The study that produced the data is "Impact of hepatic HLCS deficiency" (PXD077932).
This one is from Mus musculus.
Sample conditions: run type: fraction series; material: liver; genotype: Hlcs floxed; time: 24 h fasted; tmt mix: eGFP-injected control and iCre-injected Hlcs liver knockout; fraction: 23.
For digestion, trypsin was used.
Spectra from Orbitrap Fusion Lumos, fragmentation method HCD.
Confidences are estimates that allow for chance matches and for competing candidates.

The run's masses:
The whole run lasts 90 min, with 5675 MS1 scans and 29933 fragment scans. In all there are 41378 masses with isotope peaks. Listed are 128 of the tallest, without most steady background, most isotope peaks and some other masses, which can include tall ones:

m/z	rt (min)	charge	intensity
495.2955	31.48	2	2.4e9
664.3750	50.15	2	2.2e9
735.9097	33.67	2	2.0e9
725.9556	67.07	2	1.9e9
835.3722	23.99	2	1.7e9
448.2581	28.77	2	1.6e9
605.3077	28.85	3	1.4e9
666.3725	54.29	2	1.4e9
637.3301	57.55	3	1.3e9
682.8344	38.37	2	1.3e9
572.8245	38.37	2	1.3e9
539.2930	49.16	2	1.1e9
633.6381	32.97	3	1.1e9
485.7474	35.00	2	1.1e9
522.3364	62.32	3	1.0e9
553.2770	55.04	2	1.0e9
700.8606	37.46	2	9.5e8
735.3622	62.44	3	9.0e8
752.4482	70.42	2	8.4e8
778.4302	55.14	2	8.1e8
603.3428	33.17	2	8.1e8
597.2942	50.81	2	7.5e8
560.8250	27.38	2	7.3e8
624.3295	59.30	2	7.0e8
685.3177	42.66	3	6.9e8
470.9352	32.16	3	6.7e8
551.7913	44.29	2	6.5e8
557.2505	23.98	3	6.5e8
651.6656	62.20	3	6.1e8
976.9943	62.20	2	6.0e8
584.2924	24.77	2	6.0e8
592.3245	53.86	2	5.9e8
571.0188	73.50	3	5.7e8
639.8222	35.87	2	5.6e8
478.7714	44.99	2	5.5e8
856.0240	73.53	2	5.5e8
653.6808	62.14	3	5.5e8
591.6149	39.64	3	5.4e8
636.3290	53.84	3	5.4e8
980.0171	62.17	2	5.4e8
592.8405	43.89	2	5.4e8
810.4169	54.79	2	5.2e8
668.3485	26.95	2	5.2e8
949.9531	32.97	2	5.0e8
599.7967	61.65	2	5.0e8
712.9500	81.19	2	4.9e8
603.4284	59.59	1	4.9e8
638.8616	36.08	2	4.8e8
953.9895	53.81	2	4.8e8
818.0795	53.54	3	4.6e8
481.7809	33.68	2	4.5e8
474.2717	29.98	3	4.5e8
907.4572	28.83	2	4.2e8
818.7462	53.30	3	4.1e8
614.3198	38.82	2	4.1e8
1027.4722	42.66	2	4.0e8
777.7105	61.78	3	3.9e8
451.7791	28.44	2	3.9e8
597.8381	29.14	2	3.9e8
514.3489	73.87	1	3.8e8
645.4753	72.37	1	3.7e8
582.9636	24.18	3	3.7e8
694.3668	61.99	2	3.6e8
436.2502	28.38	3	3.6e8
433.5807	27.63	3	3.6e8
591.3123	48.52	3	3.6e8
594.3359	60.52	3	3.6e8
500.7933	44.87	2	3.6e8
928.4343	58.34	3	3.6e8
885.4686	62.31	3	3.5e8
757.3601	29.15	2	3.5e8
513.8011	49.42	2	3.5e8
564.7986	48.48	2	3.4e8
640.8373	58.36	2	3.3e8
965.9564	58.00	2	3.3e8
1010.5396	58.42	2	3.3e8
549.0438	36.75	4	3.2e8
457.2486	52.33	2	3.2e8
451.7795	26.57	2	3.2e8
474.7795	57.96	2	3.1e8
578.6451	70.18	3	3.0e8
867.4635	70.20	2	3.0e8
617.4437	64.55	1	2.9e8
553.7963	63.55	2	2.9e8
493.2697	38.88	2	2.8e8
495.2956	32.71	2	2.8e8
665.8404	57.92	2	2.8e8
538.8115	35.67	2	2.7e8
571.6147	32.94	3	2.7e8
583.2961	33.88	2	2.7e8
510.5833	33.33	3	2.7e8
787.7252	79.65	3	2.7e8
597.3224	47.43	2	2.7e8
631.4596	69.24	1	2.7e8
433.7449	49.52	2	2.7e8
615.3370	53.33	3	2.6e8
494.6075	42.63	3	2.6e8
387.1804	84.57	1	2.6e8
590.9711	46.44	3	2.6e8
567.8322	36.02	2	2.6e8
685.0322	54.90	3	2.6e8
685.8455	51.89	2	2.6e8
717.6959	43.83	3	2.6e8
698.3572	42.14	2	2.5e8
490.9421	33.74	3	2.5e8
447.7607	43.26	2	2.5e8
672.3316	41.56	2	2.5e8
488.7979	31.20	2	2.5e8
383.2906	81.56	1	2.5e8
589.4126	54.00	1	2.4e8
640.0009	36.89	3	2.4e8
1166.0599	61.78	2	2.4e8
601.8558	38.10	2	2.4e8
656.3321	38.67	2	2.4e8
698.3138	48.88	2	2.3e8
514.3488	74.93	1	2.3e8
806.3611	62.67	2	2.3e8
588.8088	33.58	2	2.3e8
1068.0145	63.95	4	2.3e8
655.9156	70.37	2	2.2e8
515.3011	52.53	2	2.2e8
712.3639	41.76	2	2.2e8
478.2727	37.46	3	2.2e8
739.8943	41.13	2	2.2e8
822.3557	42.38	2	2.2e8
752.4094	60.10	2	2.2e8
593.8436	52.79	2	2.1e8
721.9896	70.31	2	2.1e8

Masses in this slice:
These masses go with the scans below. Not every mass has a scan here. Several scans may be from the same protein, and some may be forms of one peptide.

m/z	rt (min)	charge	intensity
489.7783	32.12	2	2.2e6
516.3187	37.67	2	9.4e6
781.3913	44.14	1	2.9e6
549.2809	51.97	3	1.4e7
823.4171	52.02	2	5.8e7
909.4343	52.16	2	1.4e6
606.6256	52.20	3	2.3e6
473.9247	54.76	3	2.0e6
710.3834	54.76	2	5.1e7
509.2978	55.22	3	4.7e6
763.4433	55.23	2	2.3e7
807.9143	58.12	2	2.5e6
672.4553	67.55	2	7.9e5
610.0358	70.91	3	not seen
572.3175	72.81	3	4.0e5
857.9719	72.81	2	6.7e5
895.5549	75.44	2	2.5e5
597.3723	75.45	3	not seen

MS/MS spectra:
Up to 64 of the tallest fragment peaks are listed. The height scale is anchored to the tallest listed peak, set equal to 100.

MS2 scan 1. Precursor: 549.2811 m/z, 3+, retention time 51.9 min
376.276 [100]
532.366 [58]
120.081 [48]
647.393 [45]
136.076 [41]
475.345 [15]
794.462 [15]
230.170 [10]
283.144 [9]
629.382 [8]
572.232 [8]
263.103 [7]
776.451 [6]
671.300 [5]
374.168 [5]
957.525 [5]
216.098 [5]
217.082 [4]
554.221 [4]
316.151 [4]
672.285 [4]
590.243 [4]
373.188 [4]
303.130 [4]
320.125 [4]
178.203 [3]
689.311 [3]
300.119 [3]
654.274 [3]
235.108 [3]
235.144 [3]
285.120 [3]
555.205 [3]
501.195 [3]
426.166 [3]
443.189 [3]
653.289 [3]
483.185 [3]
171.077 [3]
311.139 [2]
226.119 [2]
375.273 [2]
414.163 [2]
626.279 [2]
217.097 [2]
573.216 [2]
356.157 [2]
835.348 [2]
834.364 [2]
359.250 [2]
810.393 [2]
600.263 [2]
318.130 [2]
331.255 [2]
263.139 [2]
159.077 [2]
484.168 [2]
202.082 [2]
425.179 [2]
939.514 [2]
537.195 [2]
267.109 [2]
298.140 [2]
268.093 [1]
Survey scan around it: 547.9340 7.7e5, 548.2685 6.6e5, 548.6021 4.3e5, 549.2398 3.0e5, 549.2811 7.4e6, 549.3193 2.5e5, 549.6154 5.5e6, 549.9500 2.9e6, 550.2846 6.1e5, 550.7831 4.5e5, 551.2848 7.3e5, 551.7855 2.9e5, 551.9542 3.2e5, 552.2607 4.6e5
Fragment annotation: {"immonium F": 120.08, "immonium Y": 136.08, "b2+": 159.08, "int. SN": 202.08, "int. NT": 216.10, "int. SE": 217.08, "whole tag": 230.17, "int. FD-CO": 235.11, "int. VY-CO": 235.14, "int. FD": 263.10, "int. VY": 263.14, "int. YF-CO": 283.14, "int. SNT-H2O": 285.12, "int. SEV-H2O": 298.14, "int. TSE-H2O": 300.12, "int. SNT": 303.13, "int. YF": 311.14, "int. SEV": 316.15, "int. TSE": 318.13, "int. FDG": 320.13, "b4-H2O+": 356.16, "y1-NH3+": 359.25, "b4+": 374.17, "y1+": 376.28, "int. YFD": 426.17, "b5-H2O+": 443.19, "y2+": 475.35, "int. YFDG": 483.19, "y3+": 532.37, "b6-H2O+": 572.23, "b6-NH3+": 573.22, "b6+": 590.24, "y4-H2O+": 629.38, "y4+": 647.39, "b7-H2O+": 671.30, "b7-NH3+": 672.29, "b7+": 689.31, "y5-H2O+": 776.45, "y5+": 794.46, "b8-H2O+": 834.36, "b8-NH3+": 835.35, "y6-H2O+": 939.51, "y6+": 957.53}
ID: ASNTSEVYFDGVK[+229.1629] (99%)
From: Very long-chain specific acyl-CoA dehydrogenase, mitochondrial (Acadvl, P50544)

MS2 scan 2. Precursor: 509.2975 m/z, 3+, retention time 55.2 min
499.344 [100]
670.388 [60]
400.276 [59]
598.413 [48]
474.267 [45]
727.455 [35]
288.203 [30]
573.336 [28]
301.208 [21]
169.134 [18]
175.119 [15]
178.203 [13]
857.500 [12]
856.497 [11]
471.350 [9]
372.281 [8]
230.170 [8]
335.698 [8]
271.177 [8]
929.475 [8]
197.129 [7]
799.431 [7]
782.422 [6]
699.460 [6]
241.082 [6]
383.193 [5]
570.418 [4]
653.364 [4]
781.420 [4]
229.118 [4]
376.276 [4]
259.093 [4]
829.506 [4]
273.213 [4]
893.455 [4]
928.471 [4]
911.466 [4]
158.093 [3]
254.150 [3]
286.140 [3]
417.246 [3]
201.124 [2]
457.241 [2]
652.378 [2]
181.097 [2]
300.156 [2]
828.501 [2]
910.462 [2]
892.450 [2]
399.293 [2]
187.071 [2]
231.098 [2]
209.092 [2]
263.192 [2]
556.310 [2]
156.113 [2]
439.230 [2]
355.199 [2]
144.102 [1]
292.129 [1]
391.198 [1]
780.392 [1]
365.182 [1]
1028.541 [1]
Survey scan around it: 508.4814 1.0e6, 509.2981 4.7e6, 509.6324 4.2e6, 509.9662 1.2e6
Fragment annotation: {"y1-NH3+": 158.09, "int. PV-CO": 169.13, "y1+": 175.12, "int. GE": 187.07, "int. PV": 197.13, "int. VE-CO": 201.12, "int. VE": 229.12, "whole tag": 230.17, "int. EE-CO": 231.10, "int. EE-H2O": 241.08, "int. PVG": 254.15, "int. EE": 259.09, "y2-NH3+": 271.18, "a1+": 273.21, "int. VGE": 286.14, "y2+": 288.20, "int. GEL": 300.16, "b1+": 301.21, "y6++": 335.70, "a2+": 372.28, "int. EPVG": 383.19, "b2+": 400.28, "y3+": 417.25, "y4-NH3+": 457.24, "a3+": 471.35, "y4+": 474.27, "b3+": 499.34, "y5-NH3+": 556.31, "a4+": 570.42, "y5+": 573.34, "b4+": 598.41, "y6-H2O+": 652.38, "y6-NH3+": 653.36, "y6+": 670.39, "a5+": 699.46, "b5+": 727.46, "y7-H2O+": 781.42, "y7+": 799.43, "a6+": 828.50, "b6+": 856.50, "y8-H2O+": 910.46, "y8+": 928.47}
ID: [+229.1629]-AVVVEEPVGELR (99%)
From: Phosphoribosylformylglycinamidine synthase (Pfas, Q5SUR0)

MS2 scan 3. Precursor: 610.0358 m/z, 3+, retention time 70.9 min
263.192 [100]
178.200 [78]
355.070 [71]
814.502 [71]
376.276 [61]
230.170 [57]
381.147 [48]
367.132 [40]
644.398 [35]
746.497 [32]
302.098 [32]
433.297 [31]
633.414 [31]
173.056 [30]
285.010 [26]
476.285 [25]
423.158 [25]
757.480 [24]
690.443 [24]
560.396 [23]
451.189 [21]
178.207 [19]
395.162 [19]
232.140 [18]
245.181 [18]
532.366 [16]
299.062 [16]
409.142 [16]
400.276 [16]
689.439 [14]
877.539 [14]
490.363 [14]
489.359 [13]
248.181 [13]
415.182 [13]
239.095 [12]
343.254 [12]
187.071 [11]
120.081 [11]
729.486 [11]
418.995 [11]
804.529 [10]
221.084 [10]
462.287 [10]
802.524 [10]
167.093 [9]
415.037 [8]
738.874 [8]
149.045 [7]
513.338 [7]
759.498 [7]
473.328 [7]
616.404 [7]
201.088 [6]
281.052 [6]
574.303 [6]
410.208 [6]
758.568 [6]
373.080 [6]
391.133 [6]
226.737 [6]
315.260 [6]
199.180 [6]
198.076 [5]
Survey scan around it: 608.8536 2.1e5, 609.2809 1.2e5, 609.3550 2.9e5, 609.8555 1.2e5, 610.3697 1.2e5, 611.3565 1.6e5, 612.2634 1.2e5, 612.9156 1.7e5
Fragment annotation: {"immonium F": 120.08, "whole tag": 230.17, "y1+": 376.28, "b2+": 400.28, "y2+": 433.30, "b7++": 476.29, "y3+": 532.37, "a4+": 616.40, "y4+": 633.41, "b4+": 644.40, "a5+": 729.49, "y5+": 746.50, "b5+": 757.48, "b6+": 814.50, "y6+": 877.54}
ID: [+229.1629]-GLPFIGHMLTVGK[+229.1629] (99%)
From: Cytochrome P450 1A2 (Cyp1a2, P00186) (or a close relative)

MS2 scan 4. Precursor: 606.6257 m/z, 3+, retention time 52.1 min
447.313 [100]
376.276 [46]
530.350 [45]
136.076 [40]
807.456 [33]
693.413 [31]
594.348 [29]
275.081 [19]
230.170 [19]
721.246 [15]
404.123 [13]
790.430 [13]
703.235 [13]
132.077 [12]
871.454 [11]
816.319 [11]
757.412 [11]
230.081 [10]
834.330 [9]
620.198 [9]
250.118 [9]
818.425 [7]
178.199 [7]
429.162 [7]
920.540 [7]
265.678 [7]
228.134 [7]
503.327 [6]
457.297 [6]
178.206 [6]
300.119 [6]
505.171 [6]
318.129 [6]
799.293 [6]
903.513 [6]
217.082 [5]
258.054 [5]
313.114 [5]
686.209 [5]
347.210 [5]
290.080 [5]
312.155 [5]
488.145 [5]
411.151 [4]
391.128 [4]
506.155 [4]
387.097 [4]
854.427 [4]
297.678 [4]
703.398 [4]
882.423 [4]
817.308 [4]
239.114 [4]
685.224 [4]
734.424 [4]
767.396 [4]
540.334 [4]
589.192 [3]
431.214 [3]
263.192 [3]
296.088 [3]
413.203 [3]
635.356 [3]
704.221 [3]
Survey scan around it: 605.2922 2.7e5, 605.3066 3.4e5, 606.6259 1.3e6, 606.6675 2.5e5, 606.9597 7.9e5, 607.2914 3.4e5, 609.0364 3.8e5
Fragment annotation: {"immonium Y": 136.08, "int. TD": 217.08, "int. IN": 228.13, "whole tag": 230.17, "b2-NH3+": 258.05, "y3-CH4SO++": 265.68, "b2+": 275.08, "int. C[+57.0215]E": 290.08, "y3++": 297.68, "int. TDT-H2O": 300.12, "int. TDT": 318.13, "y1+": 376.28, "b3-NH3+": 387.10, "int. C[+57.0215]ET": 391.13, "b3+": 404.12, "int. TDTL": 431.21, "y2+": 447.31, "b4-NH3+": 488.15, "b4+": 505.17, "int. C[+57.0215]ETD": 506.16, "y3-CH4SO+": 530.35, "y3+": 594.35, "b5+": 620.20, "y4-CH4SO+": 693.41, "b6-H2O+": 703.24, "b6-NH3+": 704.22, "b6+": 721.25, "y4+": 757.41, "y5-CH4SO+": 807.46, "b7-H2O+": 816.32, "b7-NH3+": 817.31, "b7+": 834.33, "y5-NH3+": 854.43, "y5+": 871.45, "y6-CH4SO+": 920.54}
ID: NC[+57.0215]ETDTLINYM[+15.9949]AK[+229.1629] (99%)
From: SEC24 homolog C, COPII coat complex component (Sec24c, G3X972)

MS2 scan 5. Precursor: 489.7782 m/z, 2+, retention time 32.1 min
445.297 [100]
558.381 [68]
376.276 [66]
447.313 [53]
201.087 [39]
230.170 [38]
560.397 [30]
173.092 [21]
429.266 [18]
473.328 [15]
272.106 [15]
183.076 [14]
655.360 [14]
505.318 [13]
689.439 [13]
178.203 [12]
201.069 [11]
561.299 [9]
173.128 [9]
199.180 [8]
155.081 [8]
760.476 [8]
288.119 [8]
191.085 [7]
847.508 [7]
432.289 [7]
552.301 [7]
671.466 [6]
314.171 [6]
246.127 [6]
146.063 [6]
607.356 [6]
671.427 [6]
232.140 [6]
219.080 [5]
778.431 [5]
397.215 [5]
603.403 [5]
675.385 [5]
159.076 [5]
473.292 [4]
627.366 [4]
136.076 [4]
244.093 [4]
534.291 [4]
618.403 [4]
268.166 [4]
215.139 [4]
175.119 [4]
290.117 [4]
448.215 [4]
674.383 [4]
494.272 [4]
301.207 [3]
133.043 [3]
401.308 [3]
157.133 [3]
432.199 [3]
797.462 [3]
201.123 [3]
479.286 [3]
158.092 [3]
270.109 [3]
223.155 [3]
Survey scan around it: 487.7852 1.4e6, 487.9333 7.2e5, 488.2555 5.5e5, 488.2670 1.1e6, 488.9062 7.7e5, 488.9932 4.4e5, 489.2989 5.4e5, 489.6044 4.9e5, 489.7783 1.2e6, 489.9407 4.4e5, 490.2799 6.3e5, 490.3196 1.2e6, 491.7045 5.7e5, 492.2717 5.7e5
Fragment annotation: {"a2+": 191.09, "b2-H2O+": 201.07, "b2+": 219.08, "whole tag": 230.17, "int. SAE-H2O": 270.11, "b3-H2O+": 272.11, "int. SAE": 288.12, "b3+": 290.12, "int. AEL": 314.17, "y1+": 376.28, "y2+": 447.31, "y3+": 560.40, "y4-H2O+": 671.43, "y4+": 689.44, "y5+": 760.48, "y6+": 847.51}
ID: MSAELAK[+229.1629] (99%)
From: La-related protein 1 (Larp1, Q6ZQ58)

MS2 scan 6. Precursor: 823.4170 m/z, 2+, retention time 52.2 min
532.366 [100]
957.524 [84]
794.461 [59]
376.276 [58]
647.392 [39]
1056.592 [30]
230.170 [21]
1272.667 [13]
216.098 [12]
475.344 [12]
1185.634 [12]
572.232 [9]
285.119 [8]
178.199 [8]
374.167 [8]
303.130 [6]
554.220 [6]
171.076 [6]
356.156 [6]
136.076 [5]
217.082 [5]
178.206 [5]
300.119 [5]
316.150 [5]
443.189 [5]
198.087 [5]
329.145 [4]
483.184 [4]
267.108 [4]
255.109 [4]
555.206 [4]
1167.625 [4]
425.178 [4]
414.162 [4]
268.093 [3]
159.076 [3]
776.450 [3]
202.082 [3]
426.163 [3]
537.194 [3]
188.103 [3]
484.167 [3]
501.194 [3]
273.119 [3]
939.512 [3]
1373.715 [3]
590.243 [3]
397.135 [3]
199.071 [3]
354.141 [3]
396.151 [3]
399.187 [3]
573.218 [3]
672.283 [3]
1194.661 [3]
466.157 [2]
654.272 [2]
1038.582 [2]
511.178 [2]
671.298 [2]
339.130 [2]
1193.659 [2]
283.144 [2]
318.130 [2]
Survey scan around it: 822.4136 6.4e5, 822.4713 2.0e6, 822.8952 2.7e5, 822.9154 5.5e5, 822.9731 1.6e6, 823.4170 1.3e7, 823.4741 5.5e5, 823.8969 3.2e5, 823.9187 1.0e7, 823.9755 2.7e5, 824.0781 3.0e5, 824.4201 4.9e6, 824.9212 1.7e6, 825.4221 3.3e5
Same neutral mass as scan 1, at another charge and at about the same time. Shared peaks include scan 1's b4+, b6+, y1+, y2+, y3+, y4+, y5+ and y6+.
Fragment annotation: {"immonium Y": 136.08, "b2+": 159.08, "int. NT-CO": 188.10, "int. NT-H2O": 198.09, "int. SE-H2O": 199.07, "int. SN": 202.08, "int. NT": 216.10, "int. SE": 217.08, "whole tag": 230.17, "b3-H2O+": 255.11, "b3+": 273.12, "int. SNT-H2O": 285.12, "int. TSE-H2O": 300.12, "int. SNT": 303.13, "int. SEV": 316.15, "int. TSE": 318.13, "b4-H2O+": 356.16, "b4+": 374.17, "y1+": 376.28, "int. YFD": 426.16, "b5-H2O+": 443.19, "y2+": 475.34, "int. YFDG": 483.18, "y3+": 532.37, "b6-H2O+": 572.23, "b6-NH3+": 573.22, "b6+": 590.24, "y4+": 647.39, "b7-H2O+": 671.30, "b7-NH3+": 672.28, "y5-H2O+": 776.45, "y5+": 794.46, "y6-H2O+": 939.51, "y6+": 957.52, "y7-H2O+": 1038.58, "y7+": 1056.59, "y8-H2O+": 1167.63, "y8+": 1185.63, "y9+": 1272.67, "y10+": 1373.72}
ID: ASNTSEVYFDGVK[+229.1629] (99%)
From: Very long-chain specific acyl-CoA dehydrogenase, mitochondrial (Acadvl, P50544)

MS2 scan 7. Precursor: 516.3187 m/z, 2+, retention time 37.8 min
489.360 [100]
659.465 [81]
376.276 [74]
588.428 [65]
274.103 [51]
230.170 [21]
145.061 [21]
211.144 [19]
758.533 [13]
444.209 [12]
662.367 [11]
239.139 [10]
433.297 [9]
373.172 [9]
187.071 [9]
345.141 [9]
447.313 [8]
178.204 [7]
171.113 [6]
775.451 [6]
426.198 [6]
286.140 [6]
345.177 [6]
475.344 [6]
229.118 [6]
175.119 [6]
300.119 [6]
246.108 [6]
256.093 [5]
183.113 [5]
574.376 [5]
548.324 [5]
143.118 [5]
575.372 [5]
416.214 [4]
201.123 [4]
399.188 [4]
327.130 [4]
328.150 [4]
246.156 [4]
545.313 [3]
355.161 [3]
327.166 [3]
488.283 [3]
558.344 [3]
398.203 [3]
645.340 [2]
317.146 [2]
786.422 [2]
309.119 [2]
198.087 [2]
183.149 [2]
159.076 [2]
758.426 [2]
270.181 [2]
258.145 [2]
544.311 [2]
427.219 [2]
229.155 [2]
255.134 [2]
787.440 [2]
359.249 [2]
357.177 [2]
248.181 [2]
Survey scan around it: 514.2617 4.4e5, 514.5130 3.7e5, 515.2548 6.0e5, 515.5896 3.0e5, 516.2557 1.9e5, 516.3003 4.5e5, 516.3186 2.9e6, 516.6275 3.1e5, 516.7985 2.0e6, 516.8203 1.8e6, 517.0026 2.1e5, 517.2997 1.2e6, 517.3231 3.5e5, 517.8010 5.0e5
Fragment annotation: {"int. VA-CO": 143.12, "b2+": 145.06, "int. GE-CO": 159.08, "int. VA": 171.11, "int. GE": 187.07, "int. EV-CO": 201.12, "int. EV": 229.12, "whole tag": 230.17, "a3+": 246.11, "b3-H2O+": 256.09, "int. VAV": 270.18, "b3+": 274.10, "int. GEV": 286.14, "a4+": 345.18, "b4-H2O+": 355.16, "int. GEVA": 357.18, "y1-NH3+": 359.25, "b4+": 373.17, "y1+": 376.28, "a5+": 416.21, "b5-H2O+": 426.20, "b5+": 444.21, "y2+": 489.36, "y3+": 588.43, "y4+": 659.47, "y5+": 758.53}
ID: SGEVAVLK[+229.1629] (99%)
From: ADP-ribose glycohydrolase OARD1 (Oard1, Q8R5F3)

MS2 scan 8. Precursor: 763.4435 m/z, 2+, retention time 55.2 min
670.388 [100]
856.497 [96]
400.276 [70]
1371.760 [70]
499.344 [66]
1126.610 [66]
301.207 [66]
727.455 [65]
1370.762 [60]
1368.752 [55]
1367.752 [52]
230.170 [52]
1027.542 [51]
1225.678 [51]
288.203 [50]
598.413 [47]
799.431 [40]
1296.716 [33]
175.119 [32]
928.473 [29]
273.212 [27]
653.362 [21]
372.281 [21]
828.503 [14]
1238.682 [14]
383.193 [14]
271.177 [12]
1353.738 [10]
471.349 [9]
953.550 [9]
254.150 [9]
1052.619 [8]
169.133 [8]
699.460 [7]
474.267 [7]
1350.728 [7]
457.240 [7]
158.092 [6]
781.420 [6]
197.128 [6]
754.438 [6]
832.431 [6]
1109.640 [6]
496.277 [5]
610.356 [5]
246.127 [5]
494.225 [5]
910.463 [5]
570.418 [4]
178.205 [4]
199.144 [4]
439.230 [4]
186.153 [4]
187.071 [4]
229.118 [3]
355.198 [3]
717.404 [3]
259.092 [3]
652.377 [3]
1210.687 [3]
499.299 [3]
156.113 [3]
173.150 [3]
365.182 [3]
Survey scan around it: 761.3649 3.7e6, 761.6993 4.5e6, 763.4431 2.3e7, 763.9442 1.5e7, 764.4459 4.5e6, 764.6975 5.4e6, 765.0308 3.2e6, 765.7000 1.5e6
Same neutral mass as scan 2, at another charge and at about the same time. Recurring here: that scan's b5+, b6+, y1+, y2+, y4+, y6+, y7+ and y8+.
Fragment annotation: {"y1-NH3+": 158.09, "int. PV-CO": 169.13, "y1+": 175.12, "int. GE": 187.07, "int. PV": 197.13, "int. VV": 199.14, "int. VE": 229.12, "whole tag": 230.17, "int. PVG": 254.15, "int. EE": 259.09, "y2-NH3+": 271.18, "a1+": 273.21, "y2+": 288.20, "b1+": 301.21, "a2+": 372.28, "int. EPVG": 383.19, "b2+": 400.28, "y4-NH3+": 457.24, "a3+": 471.35, "y4+": 474.27, "int. PVGEL": 496.28, "b3+": 499.34, "a4+": 570.42, "b4+": 598.41, "y6-H2O+": 652.38, "y6-NH3+": 653.36, "y6+": 670.39, "a5+": 699.46, "b5+": 727.46, "p-H2O++": 754.44, "y7-H2O+": 781.42, "y7+": 799.43, "a6+": 828.50, "b6+": 856.50, "y8-H2O+": 910.46, "y8+": 928.47, "b7+": 953.55, "y9+": 1027.54, "b8+": 1052.62, "b9+": 1109.64, "y10+": 1126.61, "a10+": 1210.69, "y11+": 1225.68, "b10+": 1238.68}
ID: [+229.1629]-AVVVEEPVGELR (99%)
From: Phosphoribosylformylglycinamidine synthase (Pfas, Q5SUR0)

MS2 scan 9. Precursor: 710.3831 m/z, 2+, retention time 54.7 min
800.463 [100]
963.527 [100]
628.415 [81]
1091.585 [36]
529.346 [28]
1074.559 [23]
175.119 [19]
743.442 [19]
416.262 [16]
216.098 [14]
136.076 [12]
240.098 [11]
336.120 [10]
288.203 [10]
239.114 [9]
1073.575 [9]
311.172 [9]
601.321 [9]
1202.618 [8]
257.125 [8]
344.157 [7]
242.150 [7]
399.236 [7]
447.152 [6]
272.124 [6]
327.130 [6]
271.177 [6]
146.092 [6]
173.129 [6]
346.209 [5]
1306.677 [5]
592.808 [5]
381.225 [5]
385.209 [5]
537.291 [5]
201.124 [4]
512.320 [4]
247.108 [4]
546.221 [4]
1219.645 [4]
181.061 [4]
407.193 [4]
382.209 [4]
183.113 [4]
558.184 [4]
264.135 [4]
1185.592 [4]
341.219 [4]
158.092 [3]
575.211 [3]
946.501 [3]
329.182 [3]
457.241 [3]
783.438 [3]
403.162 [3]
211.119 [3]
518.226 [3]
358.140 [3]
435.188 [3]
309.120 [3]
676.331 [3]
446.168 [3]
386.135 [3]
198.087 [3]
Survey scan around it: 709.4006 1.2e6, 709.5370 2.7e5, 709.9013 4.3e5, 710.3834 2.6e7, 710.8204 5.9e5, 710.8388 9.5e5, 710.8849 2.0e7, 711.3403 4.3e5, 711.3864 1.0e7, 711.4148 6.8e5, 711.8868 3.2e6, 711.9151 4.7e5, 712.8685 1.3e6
Fragment annotation: {"immonium Y": 136.08, "y1-NH3+": 158.09, "a2+": 173.13, "y1+": 175.12, "b2-H2O+": 183.11, "int. SQ-H2O": 198.09, "b2+": 201.12, "int. SQ": 216.10, "int. LQ": 242.15, "int. QQ": 257.13, "y2-NH3+": 271.18, "int. GDV": 272.12, "y2+": 288.20, "b3-H2O+": 311.17, "b3+": 329.18, "int. YGD": 336.12, "int. VLQ": 341.22, "int. SQQ": 344.16, "int. GDVL": 385.21, "y3-NH3+": 399.24, "y3+": 416.26, "int. YGDV": 435.19, "b4+": 457.24, "y4-NH3+": 512.32, "y4+": 529.35, "y9-H2O++": 537.29, "y10-H2O++": 601.32, "y5+": 628.42, "y6+": 743.44, "y7-NH3+": 783.44, "y7+": 800.46, "y8-NH3+": 946.50, "y8+": 963.53, "y9-H2O+": 1073.58, "y9-NH3+": 1074.56, "y9+": 1091.59, "y10-NH3+": 1202.62, "y10+": 1219.65, "y11+": 1306.68}
ID: LSQQYGDVLQIR (99%)
From: Cytochrome P450 1A2 (Cyp1a2, P00186) (or a close relative)

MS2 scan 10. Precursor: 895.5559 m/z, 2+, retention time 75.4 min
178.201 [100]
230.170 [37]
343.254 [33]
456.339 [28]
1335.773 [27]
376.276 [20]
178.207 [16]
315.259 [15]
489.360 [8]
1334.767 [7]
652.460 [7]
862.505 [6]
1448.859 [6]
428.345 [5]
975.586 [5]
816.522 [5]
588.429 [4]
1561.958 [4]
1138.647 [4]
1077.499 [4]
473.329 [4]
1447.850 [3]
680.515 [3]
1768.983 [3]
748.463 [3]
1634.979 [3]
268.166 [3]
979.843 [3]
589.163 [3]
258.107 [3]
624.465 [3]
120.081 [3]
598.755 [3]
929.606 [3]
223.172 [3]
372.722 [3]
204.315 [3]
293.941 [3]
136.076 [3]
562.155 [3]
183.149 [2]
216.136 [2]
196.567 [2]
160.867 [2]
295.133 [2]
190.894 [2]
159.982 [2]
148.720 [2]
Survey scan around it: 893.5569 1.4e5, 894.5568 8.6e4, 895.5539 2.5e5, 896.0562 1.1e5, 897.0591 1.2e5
Fragment annotation: {"immonium Y": 136.08, "whole tag": 230.17, "a1+": 315.26, "b1+": 343.25, "y1+": 376.28, "a2+": 428.35, "b2+": 456.34, "y2+": 489.36, "y3+": 588.43, "a4+": 624.47, "b4+": 652.46, "y4+": 748.46, "y5+": 862.51, "y6+": 975.59, "y7+": 1138.65, "y9+": 1334.77, "y10+": 1447.85, "y10+ isotope": 1448.86}
ID: [+229.1629]-LLPVYLNC[+57.0215]VLK[+229.1629] (99%)
From: SEC24 homolog C, COPII coat complex component (Sec24c, G3X972)

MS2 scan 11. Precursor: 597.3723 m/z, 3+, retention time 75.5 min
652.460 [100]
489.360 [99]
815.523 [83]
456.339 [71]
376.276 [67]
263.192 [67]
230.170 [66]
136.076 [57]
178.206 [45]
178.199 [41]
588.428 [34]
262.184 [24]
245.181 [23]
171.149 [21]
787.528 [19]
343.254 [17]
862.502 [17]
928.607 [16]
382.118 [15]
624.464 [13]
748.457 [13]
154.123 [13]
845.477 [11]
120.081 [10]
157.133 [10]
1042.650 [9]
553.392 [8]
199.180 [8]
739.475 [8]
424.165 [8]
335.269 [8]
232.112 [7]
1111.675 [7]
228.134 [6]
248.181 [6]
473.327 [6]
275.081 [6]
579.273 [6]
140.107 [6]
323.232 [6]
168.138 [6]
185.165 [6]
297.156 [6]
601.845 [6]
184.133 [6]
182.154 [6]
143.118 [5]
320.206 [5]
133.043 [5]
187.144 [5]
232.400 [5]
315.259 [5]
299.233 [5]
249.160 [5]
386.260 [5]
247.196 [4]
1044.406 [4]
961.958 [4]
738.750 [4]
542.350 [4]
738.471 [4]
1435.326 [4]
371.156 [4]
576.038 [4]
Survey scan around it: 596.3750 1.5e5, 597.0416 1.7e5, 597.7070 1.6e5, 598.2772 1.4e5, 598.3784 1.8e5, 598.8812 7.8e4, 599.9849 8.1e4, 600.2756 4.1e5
The same neutral mass as scan 10, at another charge and at about the same time. The peaks in common include that scan's b1+, b2+, b4+, y1+, y2+, y3+, y4+ and y5+.
Fragment annotation: {"immonium C(cam)": 133.04, "immonium Y": 136.08, "int. LN": 228.13, "whole tag": 230.17, "y2++": 245.18, "int. NC[+57.0215]": 275.08, "a1+": 315.26, "b1+": 343.25, "y1+": 376.28, "b2+": 456.34, "y2+": 489.36, "b3+": 553.39, "y3+": 588.43, "a4+": 624.46, "b4+": 652.46, "y4+": 748.46, "a5+": 787.53, "b5+": 815.52, "y5-NH3+": 845.48, "y5+": 862.50, "b6+": 928.61, "b7+": 1042.65}
ID: [+229.1629]-LLPVYLNC[+57.0215]VLK[+229.1629] (99%)
From: SEC24 homolog C, COPII coat complex component (Sec24c, G3X972)

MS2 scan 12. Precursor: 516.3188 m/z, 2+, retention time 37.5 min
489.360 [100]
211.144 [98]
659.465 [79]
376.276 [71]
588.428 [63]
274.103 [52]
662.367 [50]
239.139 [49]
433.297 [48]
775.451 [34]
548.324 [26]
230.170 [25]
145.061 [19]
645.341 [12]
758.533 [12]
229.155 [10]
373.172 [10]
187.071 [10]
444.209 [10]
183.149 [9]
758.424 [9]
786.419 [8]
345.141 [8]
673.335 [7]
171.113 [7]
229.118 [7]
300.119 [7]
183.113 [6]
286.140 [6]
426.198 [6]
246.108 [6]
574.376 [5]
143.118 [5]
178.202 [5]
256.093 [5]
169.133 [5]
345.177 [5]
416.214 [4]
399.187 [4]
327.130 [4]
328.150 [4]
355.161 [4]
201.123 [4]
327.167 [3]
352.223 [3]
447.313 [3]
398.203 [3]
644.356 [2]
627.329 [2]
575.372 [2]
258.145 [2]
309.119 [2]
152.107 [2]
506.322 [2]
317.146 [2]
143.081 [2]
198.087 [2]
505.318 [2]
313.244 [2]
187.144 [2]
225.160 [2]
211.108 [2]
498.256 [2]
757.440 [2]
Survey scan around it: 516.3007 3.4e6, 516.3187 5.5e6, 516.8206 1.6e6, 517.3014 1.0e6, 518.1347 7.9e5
The same precursor as scan 7 and at about the same time. Recurring here: that scan's b3+, b4+, b5+, y1+, y2+, y3+, y4+ and y5+.
Fragment annotation: {"int. VA-CO": 143.12, "b2+": 145.06, "int. VA": 171.11, "int. GE": 187.07, "int. EV-CO": 201.12, "int. EV-H2O": 211.11, "int. EV": 229.12, "whole tag": 230.17, "a3+": 246.11, "b3-H2O+": 256.09, "b3+": 274.10, "int. GEV": 286.14, "a4+": 345.18, "b4-H2O+": 355.16, "b4+": 373.17, "y1+": 376.28, "a5+": 416.21, "b5-H2O+": 426.20, "b5+": 444.21, "y2+": 489.36, "y3+": 588.43, "y4+": 659.47, "y5+": 758.53}
ID: SGEVAVLK[+229.1629] (99%)
From: ADP-ribose glycohydrolase OARD1 (Oard1, Q8R5F3)

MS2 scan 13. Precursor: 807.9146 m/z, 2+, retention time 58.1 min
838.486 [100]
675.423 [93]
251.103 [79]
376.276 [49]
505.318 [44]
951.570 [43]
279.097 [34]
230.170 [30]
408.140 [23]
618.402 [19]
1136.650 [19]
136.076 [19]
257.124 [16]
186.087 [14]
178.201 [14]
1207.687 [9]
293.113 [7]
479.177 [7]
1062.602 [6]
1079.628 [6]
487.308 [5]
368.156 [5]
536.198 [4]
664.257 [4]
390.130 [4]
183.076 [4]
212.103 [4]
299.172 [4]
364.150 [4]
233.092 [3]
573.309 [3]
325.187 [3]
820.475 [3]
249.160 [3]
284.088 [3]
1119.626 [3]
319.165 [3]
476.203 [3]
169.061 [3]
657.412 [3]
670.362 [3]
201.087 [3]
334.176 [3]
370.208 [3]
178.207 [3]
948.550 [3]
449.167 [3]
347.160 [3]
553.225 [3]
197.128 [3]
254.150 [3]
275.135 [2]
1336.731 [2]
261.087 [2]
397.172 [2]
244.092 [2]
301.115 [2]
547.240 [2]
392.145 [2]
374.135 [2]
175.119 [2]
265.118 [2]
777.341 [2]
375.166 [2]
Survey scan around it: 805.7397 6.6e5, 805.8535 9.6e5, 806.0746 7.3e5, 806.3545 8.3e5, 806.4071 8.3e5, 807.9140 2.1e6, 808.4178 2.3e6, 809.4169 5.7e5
Fragment annotation: {"immonium Y": 136.08, "int. EA-H2O": 183.08, "int. GQ": 186.09, "int. EA": 201.09, "whole tag": 230.17, "a2+": 251.10, "int. AGQ": 257.12, "b2-H2O+": 261.09, "int. YE-CO": 265.12, "b2+": 279.10, "int. YE": 293.11, "int. GQL": 299.17, "int. LYG": 334.18, "int. YEA": 364.15, "int. AGQL": 370.21, "y1+": 376.28, "b3-H2O+": 390.13, "b3+": 408.14, "b4+": 479.18, "y2-H2O+": 487.31, "y2+": 505.32, "b5+": 536.20, "y3+": 618.40, "y4-H2O+": 657.41, "b6+": 664.26, "y4+": 675.42, "b7+": 777.34, "y5-H2O+": 820.48, "y5+": 838.49, "y6+": 951.57, "y7-NH3+": 1062.60, "y7+": 1079.63, "y8-NH3+": 1119.63, "y8+": 1136.65, "y9+": 1207.69, "y10+": 1336.73}
ID: DYEAGQLYGLEK[+229.1629] (99%)
From: La-related protein 1 (Larp1, Q6ZQ58)

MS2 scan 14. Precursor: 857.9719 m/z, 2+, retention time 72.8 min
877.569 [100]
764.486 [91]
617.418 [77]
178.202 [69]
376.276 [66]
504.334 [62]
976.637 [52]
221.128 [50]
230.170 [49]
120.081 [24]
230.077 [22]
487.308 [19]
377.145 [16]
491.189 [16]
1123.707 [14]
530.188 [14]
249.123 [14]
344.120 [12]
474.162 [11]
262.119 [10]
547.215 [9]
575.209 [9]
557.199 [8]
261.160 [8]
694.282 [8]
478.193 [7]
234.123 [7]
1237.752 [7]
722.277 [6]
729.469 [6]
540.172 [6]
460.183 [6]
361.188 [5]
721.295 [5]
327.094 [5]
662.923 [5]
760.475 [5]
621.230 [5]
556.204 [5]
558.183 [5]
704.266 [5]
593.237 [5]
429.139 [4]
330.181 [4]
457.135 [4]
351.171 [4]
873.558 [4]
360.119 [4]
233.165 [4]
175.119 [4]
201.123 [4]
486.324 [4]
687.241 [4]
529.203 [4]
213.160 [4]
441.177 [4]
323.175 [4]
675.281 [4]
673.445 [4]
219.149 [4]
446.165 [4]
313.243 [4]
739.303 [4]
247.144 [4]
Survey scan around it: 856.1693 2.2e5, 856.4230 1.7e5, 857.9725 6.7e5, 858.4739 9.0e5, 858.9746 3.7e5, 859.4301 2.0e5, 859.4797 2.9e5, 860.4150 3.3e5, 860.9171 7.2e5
Fragment annotation: {"immonium F": 120.08, "int. VL": 213.16, "int. FV-CO": 219.15, "a2+": 221.13, "int. ND": 230.08, "whole tag": 230.17, "int. LF-CO": 233.17, "int. FN-CO": 234.12, "int. FV": 247.14, "b2+": 249.12, "int. LF": 261.16, "int. FN": 262.12, "int. NDN": 344.12, "int. NFV": 361.19, "y1+": 376.28, "int. FND": 377.15, "b4-H2O+": 460.18, "b4+": 478.19, "y2-H2O+": 486.32, "y2-NH3+": 487.31, "int. FNDN": 491.19, "y2+": 504.33, "b5-NH3+": 575.21, "y3+": 617.42, "b6-H2O+": 721.30, "b6-NH3+": 722.28, "b6+": 739.30, "y4+": 764.49, "y5+": 877.57, "y6+": 976.64, "y7+": 1123.71, "y8+": 1237.75}
ID: TFNDNFVLFLQK[+229.1629] (99%)
From: Cytochrome P450 1A2 (Cyp1a2, P00186)

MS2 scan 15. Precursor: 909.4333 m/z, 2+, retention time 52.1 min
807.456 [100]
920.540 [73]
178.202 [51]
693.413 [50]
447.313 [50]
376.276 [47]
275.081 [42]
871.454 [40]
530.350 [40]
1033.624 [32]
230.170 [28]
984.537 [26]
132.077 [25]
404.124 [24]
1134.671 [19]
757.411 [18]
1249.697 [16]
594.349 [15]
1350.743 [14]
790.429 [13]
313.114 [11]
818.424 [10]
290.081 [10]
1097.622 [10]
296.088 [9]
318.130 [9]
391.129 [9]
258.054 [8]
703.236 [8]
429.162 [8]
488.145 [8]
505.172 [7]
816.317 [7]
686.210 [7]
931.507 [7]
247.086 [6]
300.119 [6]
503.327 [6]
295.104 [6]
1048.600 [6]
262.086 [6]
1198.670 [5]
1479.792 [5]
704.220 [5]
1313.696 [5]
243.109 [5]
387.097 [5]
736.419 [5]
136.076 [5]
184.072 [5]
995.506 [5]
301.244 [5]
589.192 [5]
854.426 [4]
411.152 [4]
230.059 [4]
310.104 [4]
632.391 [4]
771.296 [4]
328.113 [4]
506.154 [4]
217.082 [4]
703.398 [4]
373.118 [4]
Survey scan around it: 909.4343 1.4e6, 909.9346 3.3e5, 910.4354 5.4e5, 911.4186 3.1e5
Same neutral mass as scan 4, at another charge and at about the same time. Shared peaks include that scan's b2+, b3+, b4+, y1+, y2+, y3+, y4+ and y5+.
Fragment annotation: {"immonium Y": 136.08, "whole tag": 230.17, "a2+": 247.09, "b2-NH3+": 258.05, "b2+": 275.08, "int. TDT-H2O": 300.12, "int. TDT": 318.13, "int. C[+57.0215]ET-H2O": 373.12, "y1+": 376.28, "b3-NH3+": 387.10, "int. C[+57.0215]ET": 391.13, "b3+": 404.12, "y2+": 447.31, "b4-NH3+": 488.15, "b4+": 505.17, "int. C[+57.0215]ETD": 506.15, "y3-CH4SO+": 530.35, "y3+": 594.35, "y4-CH4SO+": 693.41, "b6-H2O+": 703.24, "b6-NH3+": 704.22, "y4+": 757.41, "y5-CH4SO+": 807.46, "b7-H2O+": 816.32, "y5-NH3+": 854.43, "y5+": 871.45, "y6-CH4SO+": 920.54, "y6+": 984.54, "y7-CH4SO+": 1033.62, "y7+": 1097.62, "y8-CH4SO+": 1134.67, "y8+": 1198.67, "y9-CH4SO+": 1249.70, "y9+": 1313.70, "y10-CH4SO+": 1350.74, "y11-CH4SO+": 1479.79}
ID: NC[+57.0215]ETDTLINYM[+15.9949]AK[+229.1629] (99%)
From: SEC24 homolog C, COPII coat complex component (Sec24c, G3X972)

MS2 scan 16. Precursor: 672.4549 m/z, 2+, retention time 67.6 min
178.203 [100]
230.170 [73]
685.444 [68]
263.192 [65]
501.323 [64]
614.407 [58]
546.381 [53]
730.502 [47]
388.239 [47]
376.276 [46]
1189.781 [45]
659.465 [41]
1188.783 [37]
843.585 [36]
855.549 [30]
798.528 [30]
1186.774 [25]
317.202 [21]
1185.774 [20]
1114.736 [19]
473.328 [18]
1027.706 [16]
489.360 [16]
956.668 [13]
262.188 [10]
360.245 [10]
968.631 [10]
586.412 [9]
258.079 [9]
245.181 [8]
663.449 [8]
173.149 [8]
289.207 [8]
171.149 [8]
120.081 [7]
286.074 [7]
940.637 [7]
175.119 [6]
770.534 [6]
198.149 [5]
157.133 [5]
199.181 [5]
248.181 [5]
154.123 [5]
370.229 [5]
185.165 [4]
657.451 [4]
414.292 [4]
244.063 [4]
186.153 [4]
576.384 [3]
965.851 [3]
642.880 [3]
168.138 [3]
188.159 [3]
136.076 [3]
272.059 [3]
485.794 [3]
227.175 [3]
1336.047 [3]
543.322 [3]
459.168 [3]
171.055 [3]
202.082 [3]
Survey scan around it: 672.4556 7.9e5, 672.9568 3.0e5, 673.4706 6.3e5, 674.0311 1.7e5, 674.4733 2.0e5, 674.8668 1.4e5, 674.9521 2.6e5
Fragment annotation: {"int. LL-CO": 199.18, "int. LL": 227.18, "whole tag": 230.17, "a1+": 289.21, "b1+": 317.20, "a2+": 360.25, "b2-H2O+": 370.23, "y1+": 376.28, "b2+": 388.24, "a3+": 473.33, "y2+": 489.36, "b3+": 501.32, "y3+": 546.38, "a4+": 586.41, "b4+": 614.41, "a5+": 657.45, "y4+": 659.47, "p-H2O++": 663.45, "b5+": 685.44, "y5+": 730.50, "a6+": 770.53, "b6+": 798.53, "y6+": 843.59, "b7+": 855.55, "a8+": 940.64, "y7+": 956.67, "b8+": 968.63, "y8+": 1027.71}
ID: [+229.1629]-SALLALGLK[+229.1629] (99%)
From: Splicing factor 3A subunit 3 (Sf3a3, Q9D554)

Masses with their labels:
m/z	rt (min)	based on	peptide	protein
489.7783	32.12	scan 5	MSAELAK[+229.1629]	Larp1
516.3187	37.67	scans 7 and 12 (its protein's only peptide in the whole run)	SGEVAVLK[+229.1629]	Oard1 (rests on one peptide)
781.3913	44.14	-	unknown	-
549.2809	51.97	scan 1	ASNTSEVYFDGVK[+229.1629]	Acadvl
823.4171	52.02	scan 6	ASNTSEVYFDGVK[+229.1629]	Acadvl
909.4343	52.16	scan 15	NC[+57.0215]ETDTLINYM[+15.9949]AK[+229.1629]	Sec24c
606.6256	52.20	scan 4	NC[+57.0215]ETDTLINYM[+15.9949]AK[+229.1629]	Sec24c
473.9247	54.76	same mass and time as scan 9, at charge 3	LSQQYGDVLQIR	Cyp1a2 (or a close relative)
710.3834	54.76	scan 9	LSQQYGDVLQIR	Cyp1a2 (or a close relative)
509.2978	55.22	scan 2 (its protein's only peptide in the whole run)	[+229.1629]-AVVVEEPVGELR	Pfas (rests on one peptide)
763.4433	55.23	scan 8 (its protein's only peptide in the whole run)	[+229.1629]-AVVVEEPVGELR	Pfas (rests on one peptide)
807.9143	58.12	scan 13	DYEAGQLYGLEK[+229.1629]	Larp1
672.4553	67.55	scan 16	[+229.1629]-SALLALGLK[+229.1629]	Sf3a3
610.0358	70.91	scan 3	[+229.1629]-GLPFIGHMLTVGK[+229.1629]	Cyp1a2 (or a close relative)
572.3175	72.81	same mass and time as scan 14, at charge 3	TFNDNFVLFLQK[+229.1629]	Cyp1a2
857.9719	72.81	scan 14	TFNDNFVLFLQK[+229.1629]	Cyp1a2
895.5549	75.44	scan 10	[+229.1629]-LLPVYLNC[+57.0215]VLK[+229.1629]	Sec24c
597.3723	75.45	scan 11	[+229.1629]-LLPVYLNC[+57.0215]VLK[+229.1629]	Sec24c

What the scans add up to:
- Scans 3, 9 and 14: 3 peptides of Cytochrome P450 1A2 (Cyp1a2, P00186). These scans cover residues 46-58, 67-78 and 254-265 of its 513 residues. 2 of the peptides could also come from a close relative.
- Scans 4, 10, 11 and 15: 2 peptides of SEC24 homolog C, COPII coat complex component (Sec24c, G3X972). These scans cover residues 843-855 and 905-915 of its 1096 residues.
- Scans 5 and 13: 2 peptides of La-related protein 1 (Larp1, Q6ZQ58). These scans cover residues 648-654 and 958-969 of its 1072 residues.